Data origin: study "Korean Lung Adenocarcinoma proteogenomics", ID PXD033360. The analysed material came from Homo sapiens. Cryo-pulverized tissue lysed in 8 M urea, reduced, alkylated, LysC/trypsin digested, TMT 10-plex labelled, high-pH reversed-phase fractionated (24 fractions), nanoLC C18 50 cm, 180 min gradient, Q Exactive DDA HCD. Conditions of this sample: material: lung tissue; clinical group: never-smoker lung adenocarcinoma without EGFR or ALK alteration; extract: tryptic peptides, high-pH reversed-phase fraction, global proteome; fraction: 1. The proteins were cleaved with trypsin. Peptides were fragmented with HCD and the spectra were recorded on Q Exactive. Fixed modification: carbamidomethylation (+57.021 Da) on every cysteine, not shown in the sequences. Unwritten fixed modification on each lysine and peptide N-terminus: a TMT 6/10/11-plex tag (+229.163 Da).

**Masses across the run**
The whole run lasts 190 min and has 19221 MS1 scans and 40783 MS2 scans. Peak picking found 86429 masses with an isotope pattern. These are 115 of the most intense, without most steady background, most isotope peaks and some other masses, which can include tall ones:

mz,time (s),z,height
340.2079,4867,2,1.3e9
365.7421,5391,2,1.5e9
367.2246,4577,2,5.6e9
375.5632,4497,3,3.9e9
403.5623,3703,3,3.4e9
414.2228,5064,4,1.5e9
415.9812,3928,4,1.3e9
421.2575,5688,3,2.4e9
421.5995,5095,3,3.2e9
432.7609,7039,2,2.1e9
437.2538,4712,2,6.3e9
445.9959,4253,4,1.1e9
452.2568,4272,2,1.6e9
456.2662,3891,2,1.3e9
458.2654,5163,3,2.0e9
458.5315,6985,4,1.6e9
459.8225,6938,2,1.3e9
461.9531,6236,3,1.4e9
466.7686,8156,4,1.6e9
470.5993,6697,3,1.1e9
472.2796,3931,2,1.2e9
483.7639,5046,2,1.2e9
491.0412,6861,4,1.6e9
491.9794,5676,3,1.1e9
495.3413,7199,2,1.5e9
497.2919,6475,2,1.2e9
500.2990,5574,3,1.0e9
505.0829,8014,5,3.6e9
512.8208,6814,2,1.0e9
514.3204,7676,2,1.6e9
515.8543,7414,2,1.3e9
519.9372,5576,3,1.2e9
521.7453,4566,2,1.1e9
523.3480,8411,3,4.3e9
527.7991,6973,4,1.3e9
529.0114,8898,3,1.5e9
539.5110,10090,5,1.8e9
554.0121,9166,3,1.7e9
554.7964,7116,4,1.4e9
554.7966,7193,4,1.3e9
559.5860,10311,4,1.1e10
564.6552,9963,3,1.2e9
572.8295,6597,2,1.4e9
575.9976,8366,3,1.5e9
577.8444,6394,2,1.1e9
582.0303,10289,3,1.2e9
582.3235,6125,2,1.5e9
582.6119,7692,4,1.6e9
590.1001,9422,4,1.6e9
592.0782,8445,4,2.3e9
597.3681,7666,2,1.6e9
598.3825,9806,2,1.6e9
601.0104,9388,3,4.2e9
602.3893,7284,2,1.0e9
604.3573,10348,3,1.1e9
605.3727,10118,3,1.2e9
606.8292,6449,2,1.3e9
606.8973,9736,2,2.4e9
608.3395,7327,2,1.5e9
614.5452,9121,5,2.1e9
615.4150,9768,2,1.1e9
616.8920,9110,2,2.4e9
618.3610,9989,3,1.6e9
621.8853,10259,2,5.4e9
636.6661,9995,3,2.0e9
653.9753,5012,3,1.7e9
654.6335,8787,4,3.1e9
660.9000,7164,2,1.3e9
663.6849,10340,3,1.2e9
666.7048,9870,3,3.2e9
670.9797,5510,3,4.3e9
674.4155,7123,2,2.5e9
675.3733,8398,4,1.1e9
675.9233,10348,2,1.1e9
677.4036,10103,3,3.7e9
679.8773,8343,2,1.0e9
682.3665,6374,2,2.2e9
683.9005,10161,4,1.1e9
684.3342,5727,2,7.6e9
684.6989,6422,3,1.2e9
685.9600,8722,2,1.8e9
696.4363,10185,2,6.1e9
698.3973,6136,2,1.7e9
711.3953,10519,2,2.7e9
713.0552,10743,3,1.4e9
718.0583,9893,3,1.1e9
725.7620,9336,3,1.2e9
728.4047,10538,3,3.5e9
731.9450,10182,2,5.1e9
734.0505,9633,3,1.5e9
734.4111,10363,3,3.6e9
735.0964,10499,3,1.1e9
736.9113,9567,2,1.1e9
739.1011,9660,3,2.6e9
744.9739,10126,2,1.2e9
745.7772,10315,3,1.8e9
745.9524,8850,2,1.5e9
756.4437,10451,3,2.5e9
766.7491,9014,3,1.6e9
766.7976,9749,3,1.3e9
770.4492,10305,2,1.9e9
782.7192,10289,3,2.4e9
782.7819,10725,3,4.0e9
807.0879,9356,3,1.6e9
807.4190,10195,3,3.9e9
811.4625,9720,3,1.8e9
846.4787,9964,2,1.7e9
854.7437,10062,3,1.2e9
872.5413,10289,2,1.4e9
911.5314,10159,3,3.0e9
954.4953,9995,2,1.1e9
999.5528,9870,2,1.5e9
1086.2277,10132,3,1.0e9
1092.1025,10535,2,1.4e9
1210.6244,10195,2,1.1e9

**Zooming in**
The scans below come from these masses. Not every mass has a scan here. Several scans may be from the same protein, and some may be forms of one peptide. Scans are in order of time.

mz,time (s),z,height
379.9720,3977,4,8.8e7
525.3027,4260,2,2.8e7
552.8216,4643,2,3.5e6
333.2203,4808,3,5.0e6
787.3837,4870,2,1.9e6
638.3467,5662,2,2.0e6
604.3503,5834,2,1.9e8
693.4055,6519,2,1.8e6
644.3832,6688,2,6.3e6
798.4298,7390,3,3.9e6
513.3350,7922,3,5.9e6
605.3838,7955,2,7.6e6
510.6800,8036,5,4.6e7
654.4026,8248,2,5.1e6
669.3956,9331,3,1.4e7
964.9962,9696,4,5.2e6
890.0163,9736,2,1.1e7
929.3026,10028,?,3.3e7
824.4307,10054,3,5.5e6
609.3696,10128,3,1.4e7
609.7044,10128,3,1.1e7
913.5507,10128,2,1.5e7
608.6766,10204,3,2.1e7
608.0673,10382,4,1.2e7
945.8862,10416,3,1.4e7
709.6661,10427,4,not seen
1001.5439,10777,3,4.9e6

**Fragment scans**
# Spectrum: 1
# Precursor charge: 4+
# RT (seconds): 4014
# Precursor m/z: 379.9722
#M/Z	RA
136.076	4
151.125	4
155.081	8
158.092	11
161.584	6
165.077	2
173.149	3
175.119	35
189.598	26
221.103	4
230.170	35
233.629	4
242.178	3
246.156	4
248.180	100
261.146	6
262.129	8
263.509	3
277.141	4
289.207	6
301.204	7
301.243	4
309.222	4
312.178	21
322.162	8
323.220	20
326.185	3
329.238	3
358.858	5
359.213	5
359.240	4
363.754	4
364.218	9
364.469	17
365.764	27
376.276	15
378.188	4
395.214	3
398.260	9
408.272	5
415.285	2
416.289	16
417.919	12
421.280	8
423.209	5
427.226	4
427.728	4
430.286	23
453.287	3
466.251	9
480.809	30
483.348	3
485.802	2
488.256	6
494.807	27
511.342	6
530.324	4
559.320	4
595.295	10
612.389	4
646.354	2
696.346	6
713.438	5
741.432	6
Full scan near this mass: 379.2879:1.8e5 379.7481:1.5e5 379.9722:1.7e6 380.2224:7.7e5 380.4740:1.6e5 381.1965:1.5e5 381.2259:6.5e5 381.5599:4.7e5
Peptide: not identified

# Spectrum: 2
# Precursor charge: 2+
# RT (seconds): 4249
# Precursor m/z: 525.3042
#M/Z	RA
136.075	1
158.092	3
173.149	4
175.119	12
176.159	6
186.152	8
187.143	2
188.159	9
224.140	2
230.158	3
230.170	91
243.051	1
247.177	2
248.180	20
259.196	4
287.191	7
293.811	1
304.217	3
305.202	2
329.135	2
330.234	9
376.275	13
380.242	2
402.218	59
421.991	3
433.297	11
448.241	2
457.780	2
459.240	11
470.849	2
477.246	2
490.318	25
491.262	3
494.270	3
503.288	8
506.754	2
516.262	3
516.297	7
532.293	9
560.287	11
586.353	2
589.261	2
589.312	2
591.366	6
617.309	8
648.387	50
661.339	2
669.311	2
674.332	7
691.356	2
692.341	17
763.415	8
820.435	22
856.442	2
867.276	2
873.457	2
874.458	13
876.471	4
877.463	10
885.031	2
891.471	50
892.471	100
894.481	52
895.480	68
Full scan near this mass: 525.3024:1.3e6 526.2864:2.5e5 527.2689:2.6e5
Peptide: GDGTGGK [very high]
Source protein: Peptidyl-prolyl cis-trans isomerase B (PPIB, P23284)
Peak annotations: 230.170 intact tag | 259.196 a1 | 287.191 b1 | 376.275 y1 | 402.218 b2 | 433.297 y2 | 459.240 b3 | 490.318 y3 | 516.297 p-H2O²⁺ | 532.293 a4 | 560.287 b4 | 589.312 a5 | 591.366 y4 | 617.309 b5 | 648.387 y5 | 674.332 b6 | 763.415 y6

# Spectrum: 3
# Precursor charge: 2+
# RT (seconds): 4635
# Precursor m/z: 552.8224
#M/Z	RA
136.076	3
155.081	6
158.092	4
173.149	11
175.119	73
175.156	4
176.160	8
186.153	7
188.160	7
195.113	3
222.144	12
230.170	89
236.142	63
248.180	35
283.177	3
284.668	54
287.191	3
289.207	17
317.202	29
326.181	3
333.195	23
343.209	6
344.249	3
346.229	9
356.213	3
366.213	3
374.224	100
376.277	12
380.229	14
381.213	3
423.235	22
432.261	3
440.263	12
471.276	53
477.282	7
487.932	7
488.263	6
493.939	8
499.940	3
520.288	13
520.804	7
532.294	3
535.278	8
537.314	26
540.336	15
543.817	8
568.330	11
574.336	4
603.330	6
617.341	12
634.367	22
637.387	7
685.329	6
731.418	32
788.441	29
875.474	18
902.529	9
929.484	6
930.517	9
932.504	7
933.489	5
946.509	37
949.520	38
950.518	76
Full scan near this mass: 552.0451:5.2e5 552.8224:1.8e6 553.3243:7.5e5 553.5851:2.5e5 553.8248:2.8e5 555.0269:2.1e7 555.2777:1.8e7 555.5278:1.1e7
Peptide: SGPPPPPAR [very high]
Source protein: Actin nucleation-promoting factor WASL (WASL, O00401)
Peak annotations: 155.081 int(GP) | 158.092 y1-NH3 | 175.119 y1 | 195.113 int(PP) | 230.170 intact tag | 289.207 a1 | 317.202 b1 | 326.181 y3-NH3 | 343.209 y3 | 346.229 a2 | 356.213 b2-H2O | 366.213 y7²⁺ | 374.224 b2 | 423.235 y4-NH3 | 440.263 y4 | 471.276 b3 | 520.288 y5-NH3 | 537.314 y5 | 540.336 a4 | 543.817 p-H2O²⁺ | 568.330 b4 | 617.341 y6-NH3 | 634.367 y6 | 731.418 y7 | 788.441 y8 | 902.529 a8 | 930.517 b8

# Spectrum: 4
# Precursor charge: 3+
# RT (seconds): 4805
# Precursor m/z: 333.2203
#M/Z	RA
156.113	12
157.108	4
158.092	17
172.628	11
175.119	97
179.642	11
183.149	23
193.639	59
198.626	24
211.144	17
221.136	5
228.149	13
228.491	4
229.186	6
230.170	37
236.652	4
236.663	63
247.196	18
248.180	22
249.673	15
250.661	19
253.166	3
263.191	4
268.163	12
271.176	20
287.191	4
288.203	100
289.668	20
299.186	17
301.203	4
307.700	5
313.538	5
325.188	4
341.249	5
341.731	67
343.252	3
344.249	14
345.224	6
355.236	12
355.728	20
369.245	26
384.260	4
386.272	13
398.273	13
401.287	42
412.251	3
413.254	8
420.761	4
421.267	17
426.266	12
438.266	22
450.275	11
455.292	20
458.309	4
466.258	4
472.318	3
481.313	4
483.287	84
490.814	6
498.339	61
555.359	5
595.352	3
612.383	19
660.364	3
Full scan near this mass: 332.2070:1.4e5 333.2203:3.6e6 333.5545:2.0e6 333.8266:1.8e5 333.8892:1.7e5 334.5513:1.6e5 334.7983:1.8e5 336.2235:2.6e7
Peptide: RGPGLLR [high]
Source protein: Isoform 5 of Leukocyte-specific transcript 1 protein (LST1, O00453-5)
Peak annotations: 157.108 y1-H2O | 158.092 y1-NH3 | 175.119 y1 | 193.639 b1²⁺ | 230.170 intact tag | 268.163 int(PGL) | 271.176 y2-NH3 | 288.203 y2 | 299.186 b4²⁺ | 325.188 int(GPGL) | 355.728 b5²⁺ | 384.260 y3-NH3 | 386.272 b1 | 401.287 y3 | 426.266 b2-NH3 | 458.309 y4 | 555.359 y5 | 595.352 y6-NH3 | 612.383 y6

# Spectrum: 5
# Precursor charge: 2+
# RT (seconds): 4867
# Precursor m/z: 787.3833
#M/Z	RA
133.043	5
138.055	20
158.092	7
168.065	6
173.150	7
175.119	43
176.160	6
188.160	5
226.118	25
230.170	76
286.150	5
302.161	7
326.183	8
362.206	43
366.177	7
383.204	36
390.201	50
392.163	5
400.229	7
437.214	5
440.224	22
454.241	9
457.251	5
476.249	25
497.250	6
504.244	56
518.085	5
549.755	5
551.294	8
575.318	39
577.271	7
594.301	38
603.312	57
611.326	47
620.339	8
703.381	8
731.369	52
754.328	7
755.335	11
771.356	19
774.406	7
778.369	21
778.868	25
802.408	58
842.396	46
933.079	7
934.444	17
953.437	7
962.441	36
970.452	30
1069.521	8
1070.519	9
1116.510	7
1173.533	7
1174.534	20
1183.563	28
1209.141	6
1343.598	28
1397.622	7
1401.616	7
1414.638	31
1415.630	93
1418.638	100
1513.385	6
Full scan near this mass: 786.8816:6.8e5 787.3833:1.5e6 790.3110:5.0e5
Peptide: CNVQACPGGPQR isolated at M+1 [very high]
Source protein: Hemicentin-1 (HMCN1, Q96RW7)
Peak annotations: 133.043 imm. C(cam) | 158.092 y1-NH3 | 175.119 y1 | 226.118 int(PQ) | 230.170 intact tag | 286.150 y2-NH3 | 362.206 a1 | 383.204 y3-NH3 | 390.201 b1 | 400.229 y3 | 437.214 int(PGGPQ) | 440.224 y4-NH3 | 457.251 y4 | 476.249 a2 | 497.250 y5-NH3 | 504.244 b2 | 575.318 a3 | 594.301 y6-NH3 | 603.312 b3 | 611.326 y6 | 731.369 b4 | 754.328 y7-NH3 | 755.335 y7-NH3 13C | 771.356 y7 | 778.369 p-NH3²⁺ | 778.868 p-NH3²⁺ 13C | 802.408 b5 | 842.396 y8 | 934.444 a6 | 962.441 b6 | 970.452 y9 | 1069.521 y10 | 1070.519 y10 13C | 1116.510 b8 | 1173.533 b9 | 1174.534 b9 13C | 1183.563 y11

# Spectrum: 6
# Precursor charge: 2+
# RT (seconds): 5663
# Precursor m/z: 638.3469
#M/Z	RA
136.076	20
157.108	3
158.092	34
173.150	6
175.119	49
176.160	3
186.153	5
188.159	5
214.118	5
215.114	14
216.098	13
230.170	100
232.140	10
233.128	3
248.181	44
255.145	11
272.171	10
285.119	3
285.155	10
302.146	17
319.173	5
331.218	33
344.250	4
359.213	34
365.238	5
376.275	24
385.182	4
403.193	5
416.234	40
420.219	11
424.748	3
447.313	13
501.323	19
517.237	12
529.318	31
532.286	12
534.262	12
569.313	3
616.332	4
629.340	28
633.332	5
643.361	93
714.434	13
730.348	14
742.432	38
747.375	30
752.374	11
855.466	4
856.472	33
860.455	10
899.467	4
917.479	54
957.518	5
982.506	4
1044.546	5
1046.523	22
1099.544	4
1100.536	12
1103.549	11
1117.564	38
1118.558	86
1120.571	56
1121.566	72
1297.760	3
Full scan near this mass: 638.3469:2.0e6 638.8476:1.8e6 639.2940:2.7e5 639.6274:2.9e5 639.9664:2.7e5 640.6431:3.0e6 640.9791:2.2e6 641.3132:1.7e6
Peptide: EGINVNTSGR [very high]
Source protein: Hemicentin-1 (HMCN1, Q96RW7)
Peak annotations: 157.108 y1-H2O | 158.092 y1-NH3 | 175.119 y1 | 214.118 int(NV) | 215.114 y2-NH3 | 216.098 int(NT) | 230.170 intact tag | 232.140 y2 | 285.155 int(GIN) | 302.146 y3-NH3 | 319.173 y3 | 331.218 a1 | 359.213 b1 | 403.193 y4-NH3 | 416.234 b2 | 420.219 y4 | 501.323 a3 | 517.237 y5-NH3 | 529.318 b3 | 534.262 y5 | 629.340 p-H2O²⁺ | 633.332 y6 | 643.361 b4 | 714.434 a5 | 730.348 y7-NH3 | 742.432 b5 | 747.375 y7 | 856.472 b6 | 860.455 y8 | 899.467 y9-H2O | 917.479 y9 | 957.518 b7 | 1044.546 b8

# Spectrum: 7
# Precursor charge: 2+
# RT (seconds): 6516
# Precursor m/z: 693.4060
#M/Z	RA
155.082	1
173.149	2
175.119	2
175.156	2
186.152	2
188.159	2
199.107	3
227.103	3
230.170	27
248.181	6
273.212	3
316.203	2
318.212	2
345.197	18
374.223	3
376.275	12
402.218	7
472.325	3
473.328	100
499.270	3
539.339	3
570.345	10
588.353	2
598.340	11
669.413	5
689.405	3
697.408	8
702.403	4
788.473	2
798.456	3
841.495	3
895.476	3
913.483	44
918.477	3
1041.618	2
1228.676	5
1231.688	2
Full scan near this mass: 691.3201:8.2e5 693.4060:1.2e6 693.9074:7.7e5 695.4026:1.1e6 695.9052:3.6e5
Peptide: DGPVVTDPK [very high]
Source protein: Rho GDP-dissociation inhibitor 2 (ARHGDIB, P52566)
Peak annotations: 155.082 int(GP) | 230.170 intact tag | 345.197 b1 | 374.223 a2 | 376.275 y1 | 402.218 b2 | 473.328 y2 | 499.270 b3 | 570.345 y3-H2O | 588.353 y3 | 598.340 b4 | 669.413 a5 | 689.405 y4 | 697.408 b5 | 788.473 y5 | 798.456 b6 | 895.476 b7-H2O | 913.483 b7 | 1041.618 y8

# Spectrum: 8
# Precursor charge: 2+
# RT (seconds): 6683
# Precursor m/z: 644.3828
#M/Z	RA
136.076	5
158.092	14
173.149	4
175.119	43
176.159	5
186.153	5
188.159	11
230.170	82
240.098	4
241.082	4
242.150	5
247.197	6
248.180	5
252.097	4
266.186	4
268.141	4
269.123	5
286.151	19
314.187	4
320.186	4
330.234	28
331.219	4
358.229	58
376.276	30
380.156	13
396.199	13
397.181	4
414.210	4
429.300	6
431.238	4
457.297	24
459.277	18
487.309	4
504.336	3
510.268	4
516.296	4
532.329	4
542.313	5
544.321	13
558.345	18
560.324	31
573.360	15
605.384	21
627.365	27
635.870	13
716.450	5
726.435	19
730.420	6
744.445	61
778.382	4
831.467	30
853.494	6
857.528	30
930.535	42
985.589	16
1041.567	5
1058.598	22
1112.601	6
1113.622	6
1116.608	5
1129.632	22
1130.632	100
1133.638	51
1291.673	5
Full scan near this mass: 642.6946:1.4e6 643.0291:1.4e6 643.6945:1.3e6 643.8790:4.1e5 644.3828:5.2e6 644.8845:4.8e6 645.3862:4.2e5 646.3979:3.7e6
Peptide: QVTSVLQQR [very high]
Source protein: Nostrin (NOSTRIN, Q8IVI9)
Peak annotations: 158.092 y1-NH3 | 175.119 y1 | 230.170 intact tag | 242.150 int(LQ) | 286.151 y2-NH3 | 330.234 a1 | 358.229 b1 | 414.210 y3-NH3 | 429.300 a2 | 431.238 y3 | 457.297 b2 | 544.321 y4 | 558.345 b3 | 627.365 b4-H2O | 635.870 p-NH3²⁺ | 716.450 a5 | 726.435 b5-H2O | 730.420 y6 | 744.445 b5 | 831.467 y7 | 857.528 b6 | 930.535 y8 | 985.589 b7

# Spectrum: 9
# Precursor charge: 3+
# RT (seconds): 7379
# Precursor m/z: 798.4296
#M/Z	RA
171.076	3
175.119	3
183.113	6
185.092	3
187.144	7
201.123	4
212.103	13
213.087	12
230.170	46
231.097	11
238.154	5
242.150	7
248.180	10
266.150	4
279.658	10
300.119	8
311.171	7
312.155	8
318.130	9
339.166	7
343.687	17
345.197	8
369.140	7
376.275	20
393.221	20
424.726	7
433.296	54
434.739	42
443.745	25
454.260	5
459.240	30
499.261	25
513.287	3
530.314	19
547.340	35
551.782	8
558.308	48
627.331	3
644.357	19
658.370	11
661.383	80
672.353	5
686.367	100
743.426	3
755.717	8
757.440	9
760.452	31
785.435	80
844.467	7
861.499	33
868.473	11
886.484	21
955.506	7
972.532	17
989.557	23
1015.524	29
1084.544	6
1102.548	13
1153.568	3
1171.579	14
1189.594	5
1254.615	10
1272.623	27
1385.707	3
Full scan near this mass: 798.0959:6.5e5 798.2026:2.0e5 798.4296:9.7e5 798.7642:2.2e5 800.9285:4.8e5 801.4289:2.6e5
Peptide: DNVQVTESSTIQTVNNGK isolated at M+1 [very high]
Source protein: Hemicentin-1 (HMCN1, Q96RW7)
Peak annotations: 183.113 int(VT-H2O) | 201.123 int(VT) | 213.087 int(TE-H2O) | 230.170 intact tag | 231.097 int(TE) | 242.150 int(IQ) | 300.119 int(TES-H2O) | 318.130 int(TES) | 345.197 b1 | 376.275 y1 | 433.296 y2 | 459.240 b2 | 530.314 a3 | 547.340 y3 | 558.308 b3 | 644.357 y4-NH3 | 658.370 a4 | 661.383 y4 | 686.367 b4 | 743.426 y5-NH3 | 757.440 a5 | 760.452 y5 | 785.435 b5 | 844.467 y6-NH3 | 861.499 y6 | 868.473 b6-H2O | 886.484 b6 | 972.532 y7-NH3 | 989.557 y7 | 1015.524 b7 | 1084.544 b8-H2O | 1102.548 b8 | 1171.579 b9-H2O | 1189.594 b9 | 1272.623 b10-H2O | 1385.707 b11-H2O

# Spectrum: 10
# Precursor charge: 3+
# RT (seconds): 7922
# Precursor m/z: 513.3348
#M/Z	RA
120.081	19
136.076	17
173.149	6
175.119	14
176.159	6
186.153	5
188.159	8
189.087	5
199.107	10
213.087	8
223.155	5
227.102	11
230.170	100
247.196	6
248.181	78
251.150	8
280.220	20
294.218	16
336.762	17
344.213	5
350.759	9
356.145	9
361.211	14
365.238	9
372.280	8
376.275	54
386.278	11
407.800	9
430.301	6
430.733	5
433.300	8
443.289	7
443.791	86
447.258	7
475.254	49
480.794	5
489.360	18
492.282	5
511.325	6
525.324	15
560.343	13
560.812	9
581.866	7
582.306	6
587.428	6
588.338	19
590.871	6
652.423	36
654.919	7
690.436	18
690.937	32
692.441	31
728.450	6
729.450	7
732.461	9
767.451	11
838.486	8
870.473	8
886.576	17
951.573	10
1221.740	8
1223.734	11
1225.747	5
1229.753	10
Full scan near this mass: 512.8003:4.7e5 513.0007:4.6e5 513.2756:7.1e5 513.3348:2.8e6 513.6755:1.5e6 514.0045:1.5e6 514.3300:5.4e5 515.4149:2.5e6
Peptide: KLADYLK [very high]
Source protein: RUN and FYVE domain-containing protein 1 (RUFY1, Q96T51)
Peak annotations: 136.076 imm. Y | 230.170 intact tag | 294.218 b1²⁺ | 350.759 b2²⁺ | 376.275 y1 | 386.278 b3²⁺ | 443.791 b4²⁺ | 489.360 y2 | 525.324 b5²⁺ | 581.866 b6²⁺ | 587.428 b1 | 652.423 y3 | 767.451 y4 | 838.486 y5 | 886.576 b4 | 951.573 y6

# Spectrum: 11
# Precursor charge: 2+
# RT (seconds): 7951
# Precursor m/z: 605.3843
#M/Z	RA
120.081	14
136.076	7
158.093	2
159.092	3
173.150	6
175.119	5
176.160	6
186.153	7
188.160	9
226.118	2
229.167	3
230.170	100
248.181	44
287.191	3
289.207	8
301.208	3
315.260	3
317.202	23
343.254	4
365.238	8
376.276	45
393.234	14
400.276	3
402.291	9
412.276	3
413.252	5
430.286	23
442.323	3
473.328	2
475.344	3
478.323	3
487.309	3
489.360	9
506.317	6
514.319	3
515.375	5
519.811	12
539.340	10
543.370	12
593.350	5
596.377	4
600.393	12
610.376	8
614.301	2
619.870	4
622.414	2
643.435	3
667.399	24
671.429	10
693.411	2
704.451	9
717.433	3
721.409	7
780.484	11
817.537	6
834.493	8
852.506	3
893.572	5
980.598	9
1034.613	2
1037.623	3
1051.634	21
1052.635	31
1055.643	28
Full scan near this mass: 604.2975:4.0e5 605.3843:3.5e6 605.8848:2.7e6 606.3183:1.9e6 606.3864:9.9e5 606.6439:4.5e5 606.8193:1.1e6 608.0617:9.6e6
Peptide: SLIGAYK [very high]
Source protein: Procollagen C-endopeptidase enhancer 1 (PCOLCE, Q15113)
Peak annotations: 136.076 imm. Y | 230.170 intact tag | 289.207 a1 | 317.202 b1 | 376.276 y1 | 402.291 a2 | 412.276 b2-H2O | 430.286 b2 | 515.375 a3 | 539.340 y2 | 543.370 b3 | 593.350 y3-NH3 | 596.377 p-H2O²⁺ | 600.393 b4 | 610.376 y3 | 643.435 a5 | 667.399 y4 | 671.429 b5 | 780.484 y5 | 834.493 b6 | 893.572 y6

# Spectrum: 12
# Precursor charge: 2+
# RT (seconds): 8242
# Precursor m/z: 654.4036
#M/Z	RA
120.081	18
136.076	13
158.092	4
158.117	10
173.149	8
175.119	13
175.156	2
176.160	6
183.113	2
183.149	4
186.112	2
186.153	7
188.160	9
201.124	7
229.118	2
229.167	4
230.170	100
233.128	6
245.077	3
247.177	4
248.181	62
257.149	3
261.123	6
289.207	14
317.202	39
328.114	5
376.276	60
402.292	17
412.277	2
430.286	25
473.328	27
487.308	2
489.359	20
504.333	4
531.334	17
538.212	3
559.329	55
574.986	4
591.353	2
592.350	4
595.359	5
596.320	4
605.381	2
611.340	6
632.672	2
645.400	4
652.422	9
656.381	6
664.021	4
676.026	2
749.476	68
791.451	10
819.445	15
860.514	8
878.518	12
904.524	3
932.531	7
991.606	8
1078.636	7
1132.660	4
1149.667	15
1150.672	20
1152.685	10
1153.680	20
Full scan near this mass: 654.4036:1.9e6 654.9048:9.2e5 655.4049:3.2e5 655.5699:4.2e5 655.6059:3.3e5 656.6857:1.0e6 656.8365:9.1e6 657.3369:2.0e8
Peptide: SIEPYLK [very high]
Source protein: Succinate dehydrogenase [ubiquinone] iron-sulfur subunit, mitochondrial (SDHB, P21912)
Peak annotations: 136.076 imm. Y | 230.170 intact tag | 233.128 int(PY-CO) | 261.123 int(PY) | 289.207 a1 | 317.202 b1 | 376.276 y1 | 402.292 a2 | 412.277 b2-H2O | 430.286 b2 | 489.359 y2 | 531.334 a3 | 559.329 b3 | 645.400 p-H2O²⁺ | 652.422 y3 | 656.381 b4 | 749.476 y4 | 791.451 a5 | 819.445 b5 | 860.514 y5-H2O | 878.518 y5 | 932.531 b6 | 991.606 y6

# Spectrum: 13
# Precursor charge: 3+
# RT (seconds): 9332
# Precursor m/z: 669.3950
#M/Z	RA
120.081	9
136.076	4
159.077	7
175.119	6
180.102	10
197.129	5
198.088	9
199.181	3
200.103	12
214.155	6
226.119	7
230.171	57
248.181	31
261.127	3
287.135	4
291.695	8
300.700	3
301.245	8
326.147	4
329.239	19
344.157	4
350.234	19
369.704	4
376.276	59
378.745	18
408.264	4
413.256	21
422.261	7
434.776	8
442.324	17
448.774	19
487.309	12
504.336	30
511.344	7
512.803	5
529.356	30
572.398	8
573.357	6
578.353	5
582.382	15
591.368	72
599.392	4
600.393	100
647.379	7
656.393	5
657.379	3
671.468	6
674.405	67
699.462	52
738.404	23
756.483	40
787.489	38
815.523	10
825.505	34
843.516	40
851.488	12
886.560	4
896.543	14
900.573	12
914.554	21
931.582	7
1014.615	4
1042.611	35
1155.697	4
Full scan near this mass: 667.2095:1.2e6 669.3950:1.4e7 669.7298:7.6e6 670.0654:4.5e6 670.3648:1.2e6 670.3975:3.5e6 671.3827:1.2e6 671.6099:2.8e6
Peptide: VLSAVGSAQLLM[+15.9949]SQK [very high]
Source protein: Disks large-associated protein 4 (DLGAP4, Q9Y2H0)
Peak annotations: 159.077 int(SA) | 200.103 int(AQ) | 230.171 intact tag | 261.127 int(LM[+15.9949]) | 287.135 int(SAQ) | 301.245 a1 | 329.239 b1 | 344.157 int(GSAQ) | 369.704 y4²⁺ | 376.276 y1 | 442.324 b2 | 487.309 y2-NH3 | 504.336 y2 | 511.344 b3-H2O | 529.356 b3 | 572.398 a4 | 573.357 y3-H2O | 582.382 b4-H2O | 591.368 y3 | 600.393 b4 | 671.468 a5 | 674.405 y4-CH4SO | 699.462 b5 | 738.404 y4 | 756.483 b6 | 787.489 y5-CH4SO | 815.523 a7 | 825.505 b7-H2O | 843.516 b7 | 851.488 y5 | 886.560 a8 | 896.543 b8-H2O | 900.573 y6-CH4SO | 914.554 b8 | 1014.615 a9 | 1042.611 b9 | 1155.697 b10

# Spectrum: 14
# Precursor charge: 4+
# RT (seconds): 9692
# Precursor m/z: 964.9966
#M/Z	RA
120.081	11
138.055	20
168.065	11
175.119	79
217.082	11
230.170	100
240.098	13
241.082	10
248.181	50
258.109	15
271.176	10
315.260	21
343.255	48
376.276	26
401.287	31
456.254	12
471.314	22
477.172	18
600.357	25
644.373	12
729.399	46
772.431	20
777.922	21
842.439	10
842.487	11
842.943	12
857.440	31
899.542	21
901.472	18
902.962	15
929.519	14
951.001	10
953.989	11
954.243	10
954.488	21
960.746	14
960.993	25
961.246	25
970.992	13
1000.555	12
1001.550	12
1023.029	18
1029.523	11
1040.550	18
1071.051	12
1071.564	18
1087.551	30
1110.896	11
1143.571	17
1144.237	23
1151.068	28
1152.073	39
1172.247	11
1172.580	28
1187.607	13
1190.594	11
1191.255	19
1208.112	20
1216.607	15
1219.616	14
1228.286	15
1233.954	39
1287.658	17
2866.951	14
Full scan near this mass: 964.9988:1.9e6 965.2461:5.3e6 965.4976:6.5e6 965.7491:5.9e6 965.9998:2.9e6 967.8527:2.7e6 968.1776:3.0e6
Peptide: LQEELSAATDRICSLQEEQQQLREQNELIR [very high]
Source protein: RUN and FYVE domain-containing protein 1 (RUFY1, Q96T51)
Peak annotations: 175.119 y1 | 217.082 int(TD) | 230.170 intact tag | 240.098 int(QE-H2O) | 258.109 int(QE) | 271.176 y2-NH3 | 315.260 a1 | 343.255 b1 | 401.287 y3 | 471.314 b2 | 600.357 b3 | 644.373 y5 | 729.399 b4 | 772.431 y6 | 777.922 y12²⁺ | 842.439 y13²⁺ | 842.487 b5 | 842.943 y13²⁺ 13C | 857.440 y20³⁺ | 901.472 y7 | 929.519 b6 | 960.746 p-NH3⁴⁺ | 960.993 p-NH3⁴⁺ 13C | 961.246 p-NH3⁴⁺ 13C2 | 970.992 y15²⁺ | 1000.555 b7 | 1001.550 b7 13C | 1023.029 b16²⁺ | 1040.550 y8-NH3 | 1071.051 y17²⁺ | 1087.551 b17²⁺ | 1143.571 b18-NH3²⁺ | 1151.068 y18²⁺ | 1152.073 b18²⁺ | 1172.247 y29³⁺ | 1172.580 y29³⁺ 13C | 1190.594 b28³⁺ | 1228.286 b29³⁺ | 1287.658 b10

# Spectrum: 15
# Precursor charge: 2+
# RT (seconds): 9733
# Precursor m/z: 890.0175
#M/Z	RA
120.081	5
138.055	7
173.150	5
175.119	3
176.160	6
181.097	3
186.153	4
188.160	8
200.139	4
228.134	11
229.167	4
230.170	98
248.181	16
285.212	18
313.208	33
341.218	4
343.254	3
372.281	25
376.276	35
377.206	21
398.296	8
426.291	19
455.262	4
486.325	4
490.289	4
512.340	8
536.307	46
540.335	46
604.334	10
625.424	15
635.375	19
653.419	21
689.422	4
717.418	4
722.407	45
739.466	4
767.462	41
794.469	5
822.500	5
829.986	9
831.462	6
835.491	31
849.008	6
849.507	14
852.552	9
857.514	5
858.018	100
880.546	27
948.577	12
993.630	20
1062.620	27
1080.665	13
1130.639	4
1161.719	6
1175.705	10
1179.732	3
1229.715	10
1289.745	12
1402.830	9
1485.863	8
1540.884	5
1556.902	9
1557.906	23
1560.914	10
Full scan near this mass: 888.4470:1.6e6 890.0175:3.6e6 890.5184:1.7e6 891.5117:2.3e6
Peptide: M[+15.9949]ININILSVCK [very high]
Source protein: Very-long-chain 3-oxoacyl-CoA reductase (HSD17B12, Q53GQ0)
Peak annotations: 230.170 intact tag | 341.218 int(INI) | 376.276 y1 | 377.206 b1 | 426.291 b2-CH4SO | 455.262 int(ININ) | 490.289 b2 | 536.307 y2 | 540.335 b3-CH4SO | 604.334 b3 | 635.375 y3 | 653.419 b4-CH4SO | 689.422 a4 | 717.418 b4 | 722.407 y4 | 767.462 b5-CH4SO | 831.462 b5 | 835.491 y5 | 858.018 p-CH4SO²⁺ | 880.546 b6-CH4SO | 948.577 y6 | 993.630 b7-CH4SO | 1062.620 y7 | 1080.665 b8-CH4SO | 1175.705 y8 | 1179.732 b9-CH4SO | 1289.745 y9 | 1402.830 y10

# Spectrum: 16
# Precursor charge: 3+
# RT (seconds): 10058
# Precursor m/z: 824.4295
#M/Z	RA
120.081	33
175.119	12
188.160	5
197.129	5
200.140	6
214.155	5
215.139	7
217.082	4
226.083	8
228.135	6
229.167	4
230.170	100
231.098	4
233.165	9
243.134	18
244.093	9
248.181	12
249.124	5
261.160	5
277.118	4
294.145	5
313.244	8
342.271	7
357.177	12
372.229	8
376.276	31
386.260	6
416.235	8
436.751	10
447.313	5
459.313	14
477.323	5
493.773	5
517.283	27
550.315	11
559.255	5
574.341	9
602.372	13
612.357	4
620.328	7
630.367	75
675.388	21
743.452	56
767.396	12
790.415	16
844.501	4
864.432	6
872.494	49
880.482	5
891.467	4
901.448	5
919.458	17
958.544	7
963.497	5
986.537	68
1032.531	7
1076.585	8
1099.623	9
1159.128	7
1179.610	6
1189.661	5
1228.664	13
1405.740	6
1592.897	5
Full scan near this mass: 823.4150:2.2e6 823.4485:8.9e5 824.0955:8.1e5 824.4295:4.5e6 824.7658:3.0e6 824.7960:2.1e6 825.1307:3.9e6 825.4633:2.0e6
Peptide: GETILENIEFLEDTDM[+15.9949]K [very high]
Source protein: Vascular cell adhesion protein 1 (VCAM1, P19320)
Peak annotations: 120.081 imm. F | 197.129 int(TI-H2O) | 200.140 int(NI-CO) | 215.139 int(TI) | 217.082 int(DT) | 226.083 int(EN-H2O) | 228.135 int(NI) | 230.170 intact tag | 231.098 int(ET) | 233.165 int(FL-CO) | 243.134 int(LE) | 244.093 int(EN) | 249.124 int(EF-CO) | 261.160 int(FL) | 277.118 int(EF) | 357.177 int(LEN) | 376.276 y1 | 416.235 b2 | 459.313 y2-CH4SO | 517.283 b3 | 574.341 y3-CH4SO | 602.372 a4 | 612.357 b4-H2O | 620.328 y3-H2O | 630.367 b4 | 675.388 y4-CH4SO | 743.452 b5 | 790.415 y5-CH4SO | 844.501 a6 | 872.494 b6 | 919.458 y6-CH4SO | 958.544 a7 | 986.537 b7 | 1099.623 b8 | 1179.610 y8-CH4SO | 1228.664 b9

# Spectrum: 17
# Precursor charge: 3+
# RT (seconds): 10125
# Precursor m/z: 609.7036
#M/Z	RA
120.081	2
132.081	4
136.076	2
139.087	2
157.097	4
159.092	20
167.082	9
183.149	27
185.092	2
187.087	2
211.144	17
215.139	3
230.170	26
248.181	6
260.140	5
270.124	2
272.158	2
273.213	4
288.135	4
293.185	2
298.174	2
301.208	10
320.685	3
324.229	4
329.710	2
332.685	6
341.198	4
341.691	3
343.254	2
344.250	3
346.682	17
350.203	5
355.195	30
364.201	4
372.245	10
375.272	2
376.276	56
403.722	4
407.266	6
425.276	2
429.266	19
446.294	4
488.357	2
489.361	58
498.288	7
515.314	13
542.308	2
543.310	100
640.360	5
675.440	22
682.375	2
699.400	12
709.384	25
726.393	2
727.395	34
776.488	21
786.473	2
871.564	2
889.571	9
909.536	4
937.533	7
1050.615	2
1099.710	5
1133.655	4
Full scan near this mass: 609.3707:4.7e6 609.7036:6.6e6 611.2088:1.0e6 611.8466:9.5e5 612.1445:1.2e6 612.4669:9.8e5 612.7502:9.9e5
Peptide: AAGNPSPILTWLK isolated at M+1 [very high]
Source protein: Hemicentin-1 (HMCN1, Q96RW7)
Peak annotations: 157.097 int(PS-CO) | 159.092 imm. W | 167.082 int(PS-H2O) | 183.149 int(PI-CO) | 185.092 int(PS) | 211.144 int(PI) | 215.139 int(LT) | 230.170 intact tag | 260.140 int(TW-CO) | 270.124 int(TW-H2O) | 273.213 a1 | 288.135 int(TW) | 298.174 int(SPI) | 301.208 b1 | 324.229 int(PIL) | 329.710 y3-NH3²⁺ | 344.250 a2 | 372.245 b2 | 376.276 y1 | 425.276 int(PILT) | 429.266 b3 | 489.361 y2 | 515.314 a4 | 543.310 b4 | 640.360 b5 | 675.440 y3 | 699.400 a6 | 709.384 b6-H2O | 727.395 b6 | 776.488 y4 | 871.564 y5-H2O | 889.571 y5 | 909.536 a8 | 937.533 b8 | 1050.615 b9 | 1099.710 y7 | 1133.655 b10-H2O

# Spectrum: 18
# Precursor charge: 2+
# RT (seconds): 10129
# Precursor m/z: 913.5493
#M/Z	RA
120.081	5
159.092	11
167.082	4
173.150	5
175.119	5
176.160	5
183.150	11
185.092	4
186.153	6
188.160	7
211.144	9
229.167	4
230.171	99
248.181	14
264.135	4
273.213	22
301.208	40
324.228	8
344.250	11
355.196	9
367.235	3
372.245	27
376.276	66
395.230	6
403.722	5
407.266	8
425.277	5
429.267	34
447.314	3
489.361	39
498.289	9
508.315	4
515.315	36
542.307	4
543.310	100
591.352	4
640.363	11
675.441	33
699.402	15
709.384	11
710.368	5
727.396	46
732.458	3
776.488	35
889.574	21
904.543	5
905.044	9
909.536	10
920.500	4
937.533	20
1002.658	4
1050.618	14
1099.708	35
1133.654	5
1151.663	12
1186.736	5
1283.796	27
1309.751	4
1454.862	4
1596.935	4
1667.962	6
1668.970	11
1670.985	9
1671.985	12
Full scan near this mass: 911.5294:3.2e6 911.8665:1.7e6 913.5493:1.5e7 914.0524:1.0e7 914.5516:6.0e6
Peptide: AAGNPSPILTWLK [very high]
Source protein: Hemicentin-1 (HMCN1, Q96RW7)
Peak annotations: 159.092 imm. W | 167.082 int(PS-H2O) | 183.150 int(PI-CO) | 185.092 int(PS) | 211.144 int(PI) | 230.171 intact tag | 273.213 a1 | 301.208 b1 | 324.228 int(PIL) | 344.250 a2 | 372.245 b2 | 376.276 y1 | 395.230 int(PSPI) | 425.277 int(PILT) | 429.267 b3 | 489.361 y2 | 508.315 int(PSPIL) | 515.315 a4 | 543.310 b4 | 640.363 b5 | 675.441 y3 | 699.402 a6 | 709.384 b6-H2O | 710.368 b6-NH3 | 727.396 b6 | 776.488 y4 | 889.574 y5 | 904.543 p-H2O²⁺ | 905.044 p-NH3²⁺ | 909.536 a8 | 920.500 b8-NH3 | 937.533 b8 | 1002.658 y6 | 1050.618 b9 | 1099.708 y7 | 1133.654 b10-H2O | 1151.663 b10 | 1186.736 y8 | 1283.796 y9 | 1454.862 y11

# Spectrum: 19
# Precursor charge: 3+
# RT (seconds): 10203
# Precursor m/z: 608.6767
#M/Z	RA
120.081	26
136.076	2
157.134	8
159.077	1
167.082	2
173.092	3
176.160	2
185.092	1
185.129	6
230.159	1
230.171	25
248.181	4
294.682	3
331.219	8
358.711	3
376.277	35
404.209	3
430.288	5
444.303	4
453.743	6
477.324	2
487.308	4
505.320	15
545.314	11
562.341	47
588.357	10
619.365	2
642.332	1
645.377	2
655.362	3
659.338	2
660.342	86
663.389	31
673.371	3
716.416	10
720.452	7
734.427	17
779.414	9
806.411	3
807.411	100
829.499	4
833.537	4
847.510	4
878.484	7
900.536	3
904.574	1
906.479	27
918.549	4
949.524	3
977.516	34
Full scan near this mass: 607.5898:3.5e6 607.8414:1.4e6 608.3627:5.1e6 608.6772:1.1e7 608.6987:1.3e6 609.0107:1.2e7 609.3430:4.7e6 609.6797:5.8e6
Peptide: TVDN[+0.9840]FVALATGEK [very high]
Source protein: Peptidyl-prolyl cis-trans isomerase B (PPIB, P23284)
Peak annotations: 120.081 imm. F | 157.134 int(AL-CO) | 159.077 int(TG) | 173.092 int(AT) | 185.129 int(AL) | 230.171 intact tag | 331.219 b1 | 358.711 y5-H2O²⁺ | 376.277 y1 | 430.288 b2 | 487.308 y2-H2O | 505.320 y2 | 545.314 b3 | 562.341 y3 | 642.332 b4-H2O | 645.377 y4-H2O | 660.342 b4 | 663.389 y4 | 716.416 y5-H2O | 734.427 y5 | 779.414 a5 | 807.411 b5 | 829.499 y6-H2O | 847.510 y6 | 878.484 a6 | 900.536 y7-H2O | 906.479 b6 | 918.549 y7 | 949.524 a7 | 977.516 b7

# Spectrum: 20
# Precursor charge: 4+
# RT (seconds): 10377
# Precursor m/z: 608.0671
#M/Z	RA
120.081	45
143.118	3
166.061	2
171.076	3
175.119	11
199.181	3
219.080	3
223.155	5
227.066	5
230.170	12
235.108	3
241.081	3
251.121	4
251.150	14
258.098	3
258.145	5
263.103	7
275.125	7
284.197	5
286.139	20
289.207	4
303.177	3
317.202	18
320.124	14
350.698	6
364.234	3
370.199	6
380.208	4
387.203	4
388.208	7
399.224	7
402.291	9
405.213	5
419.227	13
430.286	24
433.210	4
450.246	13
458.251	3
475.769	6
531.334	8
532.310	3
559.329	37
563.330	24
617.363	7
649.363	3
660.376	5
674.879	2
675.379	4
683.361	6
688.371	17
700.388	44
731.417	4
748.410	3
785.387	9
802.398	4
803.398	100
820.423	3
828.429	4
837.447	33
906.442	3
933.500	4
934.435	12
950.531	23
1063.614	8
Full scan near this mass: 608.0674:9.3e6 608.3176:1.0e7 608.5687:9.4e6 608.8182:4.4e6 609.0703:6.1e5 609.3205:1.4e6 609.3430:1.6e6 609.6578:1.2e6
Peptide: SLEEDMFDGLILHHLFQR [very high]
Source protein: Gamma-parvin (PARVG, Q9HBI0)
Peak annotations: 120.081 imm. F | 175.119 y1 | 223.155 int(LH-CO) | 230.170 intact tag | 235.108 int(FD-CO) | 251.150 int(LH) | 263.103 int(FD) | 275.125 int(HH) | 284.197 int(GLI) | 286.139 int(DGL) | 289.207 a1 | 303.177 y2 | 317.202 b1 | 320.124 int(FDG) | 350.698 y5²⁺ | 364.234 int(ILH) | 388.208 int(LHH) | 399.224 int(DGLI) | 402.291 a2 | 419.227 y6²⁺ | 430.286 b2 | 433.210 int(FDGL) | 450.246 y3 | 475.769 y7²⁺ | 531.334 a3 | 532.310 y8²⁺ | 559.329 b3 | 563.330 y4 | 617.363 y10²⁺ | 660.376 a4 | 674.879 y11²⁺ | 683.361 y5-NH3 | 688.371 b4 | 700.388 y5 | 748.410 y12²⁺ | 785.387 b5-H2O | 803.398 b5 | 820.423 y6-NH3 | 837.447 y6 | 906.442 a6 | 933.500 y7-NH3 | 934.435 b6 | 950.531 y7 | 1063.614 y8

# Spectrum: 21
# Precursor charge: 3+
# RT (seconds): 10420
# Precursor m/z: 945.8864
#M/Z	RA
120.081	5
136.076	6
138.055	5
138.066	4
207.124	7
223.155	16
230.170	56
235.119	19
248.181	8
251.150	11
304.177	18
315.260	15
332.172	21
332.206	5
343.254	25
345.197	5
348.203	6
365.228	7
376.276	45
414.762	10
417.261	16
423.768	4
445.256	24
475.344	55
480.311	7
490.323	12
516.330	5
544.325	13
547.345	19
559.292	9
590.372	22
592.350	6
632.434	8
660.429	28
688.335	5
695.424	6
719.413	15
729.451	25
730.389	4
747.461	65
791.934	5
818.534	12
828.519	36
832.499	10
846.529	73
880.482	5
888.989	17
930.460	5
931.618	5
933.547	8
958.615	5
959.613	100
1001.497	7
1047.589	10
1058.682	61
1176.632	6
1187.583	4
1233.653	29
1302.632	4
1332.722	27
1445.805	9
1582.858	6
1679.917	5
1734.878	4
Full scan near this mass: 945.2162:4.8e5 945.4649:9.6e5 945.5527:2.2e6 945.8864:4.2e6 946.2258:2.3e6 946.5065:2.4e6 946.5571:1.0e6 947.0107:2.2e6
Peptide: IFGLSVLVPPHIVGENTLEDVK isolated at M+1 [very high]
Source protein: Hemicentin-1 (HMCN1, Q96RW7)
Peak annotations: 120.081 imm. F | 207.124 int(PH-CO) | 223.155 int(HI-CO) | 230.170 intact tag | 235.119 int(PH) | 251.150 int(HI) | 315.260 a1 | 332.172 int(PPH) | 343.254 b1 | 348.203 int(PHI) | 376.276 y1 | 445.256 int(PPHI) | 475.344 y2 | 490.323 b2 | 544.325 int(PPHIV) | 547.345 b3 | 590.372 y3 | 632.434 a4 | 660.429 b4 | 695.424 b11²⁺ | 719.413 y4 | 729.451 b5-H2O | 747.461 b5 | 791.934 y12²⁺ | 818.534 a6 | 828.519 b6-H2O | 832.499 y5 | 846.529 b6 | 880.482 y14-NH3²⁺ | 888.989 y14²⁺ | 931.618 a7 | 933.547 y6 | 959.613 b7 | 1047.589 y7 | 1058.682 b8 | 1176.632 y8 | 1233.653 y9 | 1332.722 y10 | 1445.805 y11 | 1582.858 y12 | 1679.917 y13

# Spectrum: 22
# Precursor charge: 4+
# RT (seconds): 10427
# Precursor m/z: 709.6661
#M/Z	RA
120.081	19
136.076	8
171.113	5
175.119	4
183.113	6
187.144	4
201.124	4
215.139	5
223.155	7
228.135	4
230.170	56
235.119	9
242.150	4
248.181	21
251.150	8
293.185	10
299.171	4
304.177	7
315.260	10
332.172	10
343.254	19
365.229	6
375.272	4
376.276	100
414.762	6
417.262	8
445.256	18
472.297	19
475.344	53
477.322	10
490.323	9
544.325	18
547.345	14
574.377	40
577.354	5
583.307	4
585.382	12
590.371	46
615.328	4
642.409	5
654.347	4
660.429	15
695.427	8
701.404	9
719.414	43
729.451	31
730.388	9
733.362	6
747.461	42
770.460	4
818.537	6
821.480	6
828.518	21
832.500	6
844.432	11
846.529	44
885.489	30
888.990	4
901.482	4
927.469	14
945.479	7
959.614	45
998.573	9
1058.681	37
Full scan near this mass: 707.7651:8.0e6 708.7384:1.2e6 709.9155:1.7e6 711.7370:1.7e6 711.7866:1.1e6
Peptide: IFGLSVLVPPHIVGENTLEDVK isolated at M+1 [very high]
Source protein: Hemicentin-1 (HMCN1, Q96RW7)
Peak annotations: 120.081 imm. F | 171.113 int(GL) | 183.113 int(LS-H2O) | 187.144 int(TL-CO) | 201.124 int(LS) | 215.139 int(TL) | 223.155 int(HI-CO) | 230.170 intact tag | 235.119 int(PH) | 251.150 int(HI) | 315.260 a1 | 332.172 int(PPH) | 343.254 b1 | 376.276 y1 | 445.256 int(PPHI) | 475.344 y2 | 490.323 b2 | 544.325 int(PPHIV) | 547.345 b3 | 590.371 y3 | 660.429 b4 | 695.427 b11²⁺ | 701.404 y4-H2O | 719.414 y4 | 729.451 b5-H2O | 747.461 b5 | 818.537 a6 | 828.518 b6-H2O | 832.500 y5 | 846.529 b6 | 888.990 y14²⁺ | 959.614 b7 | 1058.681 b8

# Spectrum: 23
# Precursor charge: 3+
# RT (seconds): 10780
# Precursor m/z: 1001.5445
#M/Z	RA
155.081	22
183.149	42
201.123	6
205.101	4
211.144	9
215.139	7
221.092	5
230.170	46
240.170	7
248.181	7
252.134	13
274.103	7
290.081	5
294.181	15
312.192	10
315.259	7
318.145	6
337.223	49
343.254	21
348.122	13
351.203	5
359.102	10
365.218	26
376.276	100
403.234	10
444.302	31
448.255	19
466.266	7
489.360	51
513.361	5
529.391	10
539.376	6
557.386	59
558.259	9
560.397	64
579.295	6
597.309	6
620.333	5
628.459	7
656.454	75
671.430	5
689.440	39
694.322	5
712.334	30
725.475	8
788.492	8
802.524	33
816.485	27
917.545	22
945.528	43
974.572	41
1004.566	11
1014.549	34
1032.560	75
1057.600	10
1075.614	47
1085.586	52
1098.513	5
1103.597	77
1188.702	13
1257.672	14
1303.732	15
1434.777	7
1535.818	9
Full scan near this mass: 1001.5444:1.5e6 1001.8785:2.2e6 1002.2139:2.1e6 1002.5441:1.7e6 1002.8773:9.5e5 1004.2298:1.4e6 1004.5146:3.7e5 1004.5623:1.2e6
Peptide: LTLVCESAPGPITMDLTGDLEALK [very high]
Source protein: Rho GDP-dissociation inhibitor 2 (ARHGDIB, P52566)
Peak annotations: 155.081 int(PG) | 183.149 int(PI-CO) | 211.144 int(PI) | 215.139 int(TL) | 230.170 intact tag | 252.134 int(PGP) | 274.103 int(TGD) | 290.081 int(CE) | 294.181 int(PIT-H2O) | 312.192 int(PIT) | 315.259 a1 | 343.254 b1 | 348.122 int(TMD) | 365.218 int(PGPI) | 376.276 y1 | 444.302 b2 | 466.266 int(PGPIT) | 489.360 y2 | 529.391 a3 | 539.376 b3-H2O | 557.386 b3 | 558.259 int(PITMD) | 560.397 y3 | 597.309 int(PGPITM) | 628.459 a4 | 656.454 b4 | 671.430 y4-H2O | 689.440 y4 | 788.492 a5 | 802.524 y5 | 816.485 b5 | 917.545 y6 | 945.528 b6 | 974.572 y7 | 1004.566 a7 | 1014.549 b7-H2O | 1032.560 b7 | 1057.600 y8-H2O | 1075.614 y8 | 1085.586 b8-H2O | 1103.597 b8 | 1188.702 y9 | 1257.672 b10 | 1303.732 y10 | 1434.777 y11 | 1535.818 y12

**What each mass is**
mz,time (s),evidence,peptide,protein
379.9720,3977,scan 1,no label,-
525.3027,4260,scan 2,GDGTGGK,PPIB
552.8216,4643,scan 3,SGPPPPPAR,WASL
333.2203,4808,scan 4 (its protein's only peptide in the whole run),RGPGLLR,LST1 (rests on one peptide)
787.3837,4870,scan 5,CNVQACPGGPQR isolated at M+1,HMCN1
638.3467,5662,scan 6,EGINVNTSGR,HMCN1
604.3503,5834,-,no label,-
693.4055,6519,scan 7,DGPVVTDPK,ARHGDIB
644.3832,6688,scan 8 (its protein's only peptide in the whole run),QVTSVLQQR,NOSTRIN (rests on one peptide)
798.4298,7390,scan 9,DNVQVTESSTIQTVNNGK isolated at M+1,HMCN1
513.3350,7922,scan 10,KLADYLK,RUFY1
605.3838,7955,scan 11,SLIGAYK,PCOLCE
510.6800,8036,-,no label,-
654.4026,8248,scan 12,SIEPYLK,SDHB
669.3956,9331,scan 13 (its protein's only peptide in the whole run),VLSAVGSAQLLM[+15.9949]SQK,DLGAP4 (rests on one peptide)
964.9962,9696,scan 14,LQEELSAATDRICSLQEEQQQLREQNELIR,RUFY1
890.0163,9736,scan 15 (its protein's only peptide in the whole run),M[+15.9949]ININILSVCK,HSD17B12 (rests on one peptide)
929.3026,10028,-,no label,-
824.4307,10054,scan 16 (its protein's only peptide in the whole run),GETILENIEFLEDTDM[+15.9949]K,VCAM1 (rests on one peptide)
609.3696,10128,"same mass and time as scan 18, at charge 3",AAGNPSPILTWLK,HMCN1
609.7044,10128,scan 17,AAGNPSPILTWLK isolated at M+1,HMCN1
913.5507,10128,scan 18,AAGNPSPILTWLK,HMCN1
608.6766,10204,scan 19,TVDN[+0.9840]FVALATGEK,PPIB
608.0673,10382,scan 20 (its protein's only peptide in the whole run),SLEEDMFDGLILHHLFQR,PARVG (rests on one peptide)
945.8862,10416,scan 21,IFGLSVLVPPHIVGENTLEDVK isolated at M+1,HMCN1
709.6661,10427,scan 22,IFGLSVLVPPHIVGENTLEDVK isolated at M+1,HMCN1
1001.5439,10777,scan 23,LTLVCESAPGPITMDLTGDLEALK,ARHGDIB

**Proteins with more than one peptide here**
- Scans 2 and 19: 2 peptides of Peptidyl-prolyl cis-trans isomerase B (PPIB, P23284). These scans cover residues 72-84 and 110-116 of its 216 residues.
- Scans 5, 6, 9, 17, 18, 21 and 22: 5 peptides of Hemicentin-1 (HMCN1, Q96RW7). These scans cover residues 1397-1414, 1665-1677, 2469-2490, 4024-4033 and 4863-4874 of its 5635 residues.
- Scans 7 and 23: 2 peptides of Rho GDP-dissociation inhibitor 2 (ARHGDIB, P52566). These scans cover residues 55-63 and 72-95 of its 201 residues.
- Scans 10 and 14: 2 peptides of RUN and FYVE domain-containing protein 1 (RUFY1, Q96T51). These scans cover residues 219-225 and 339-368 of its 708 residues.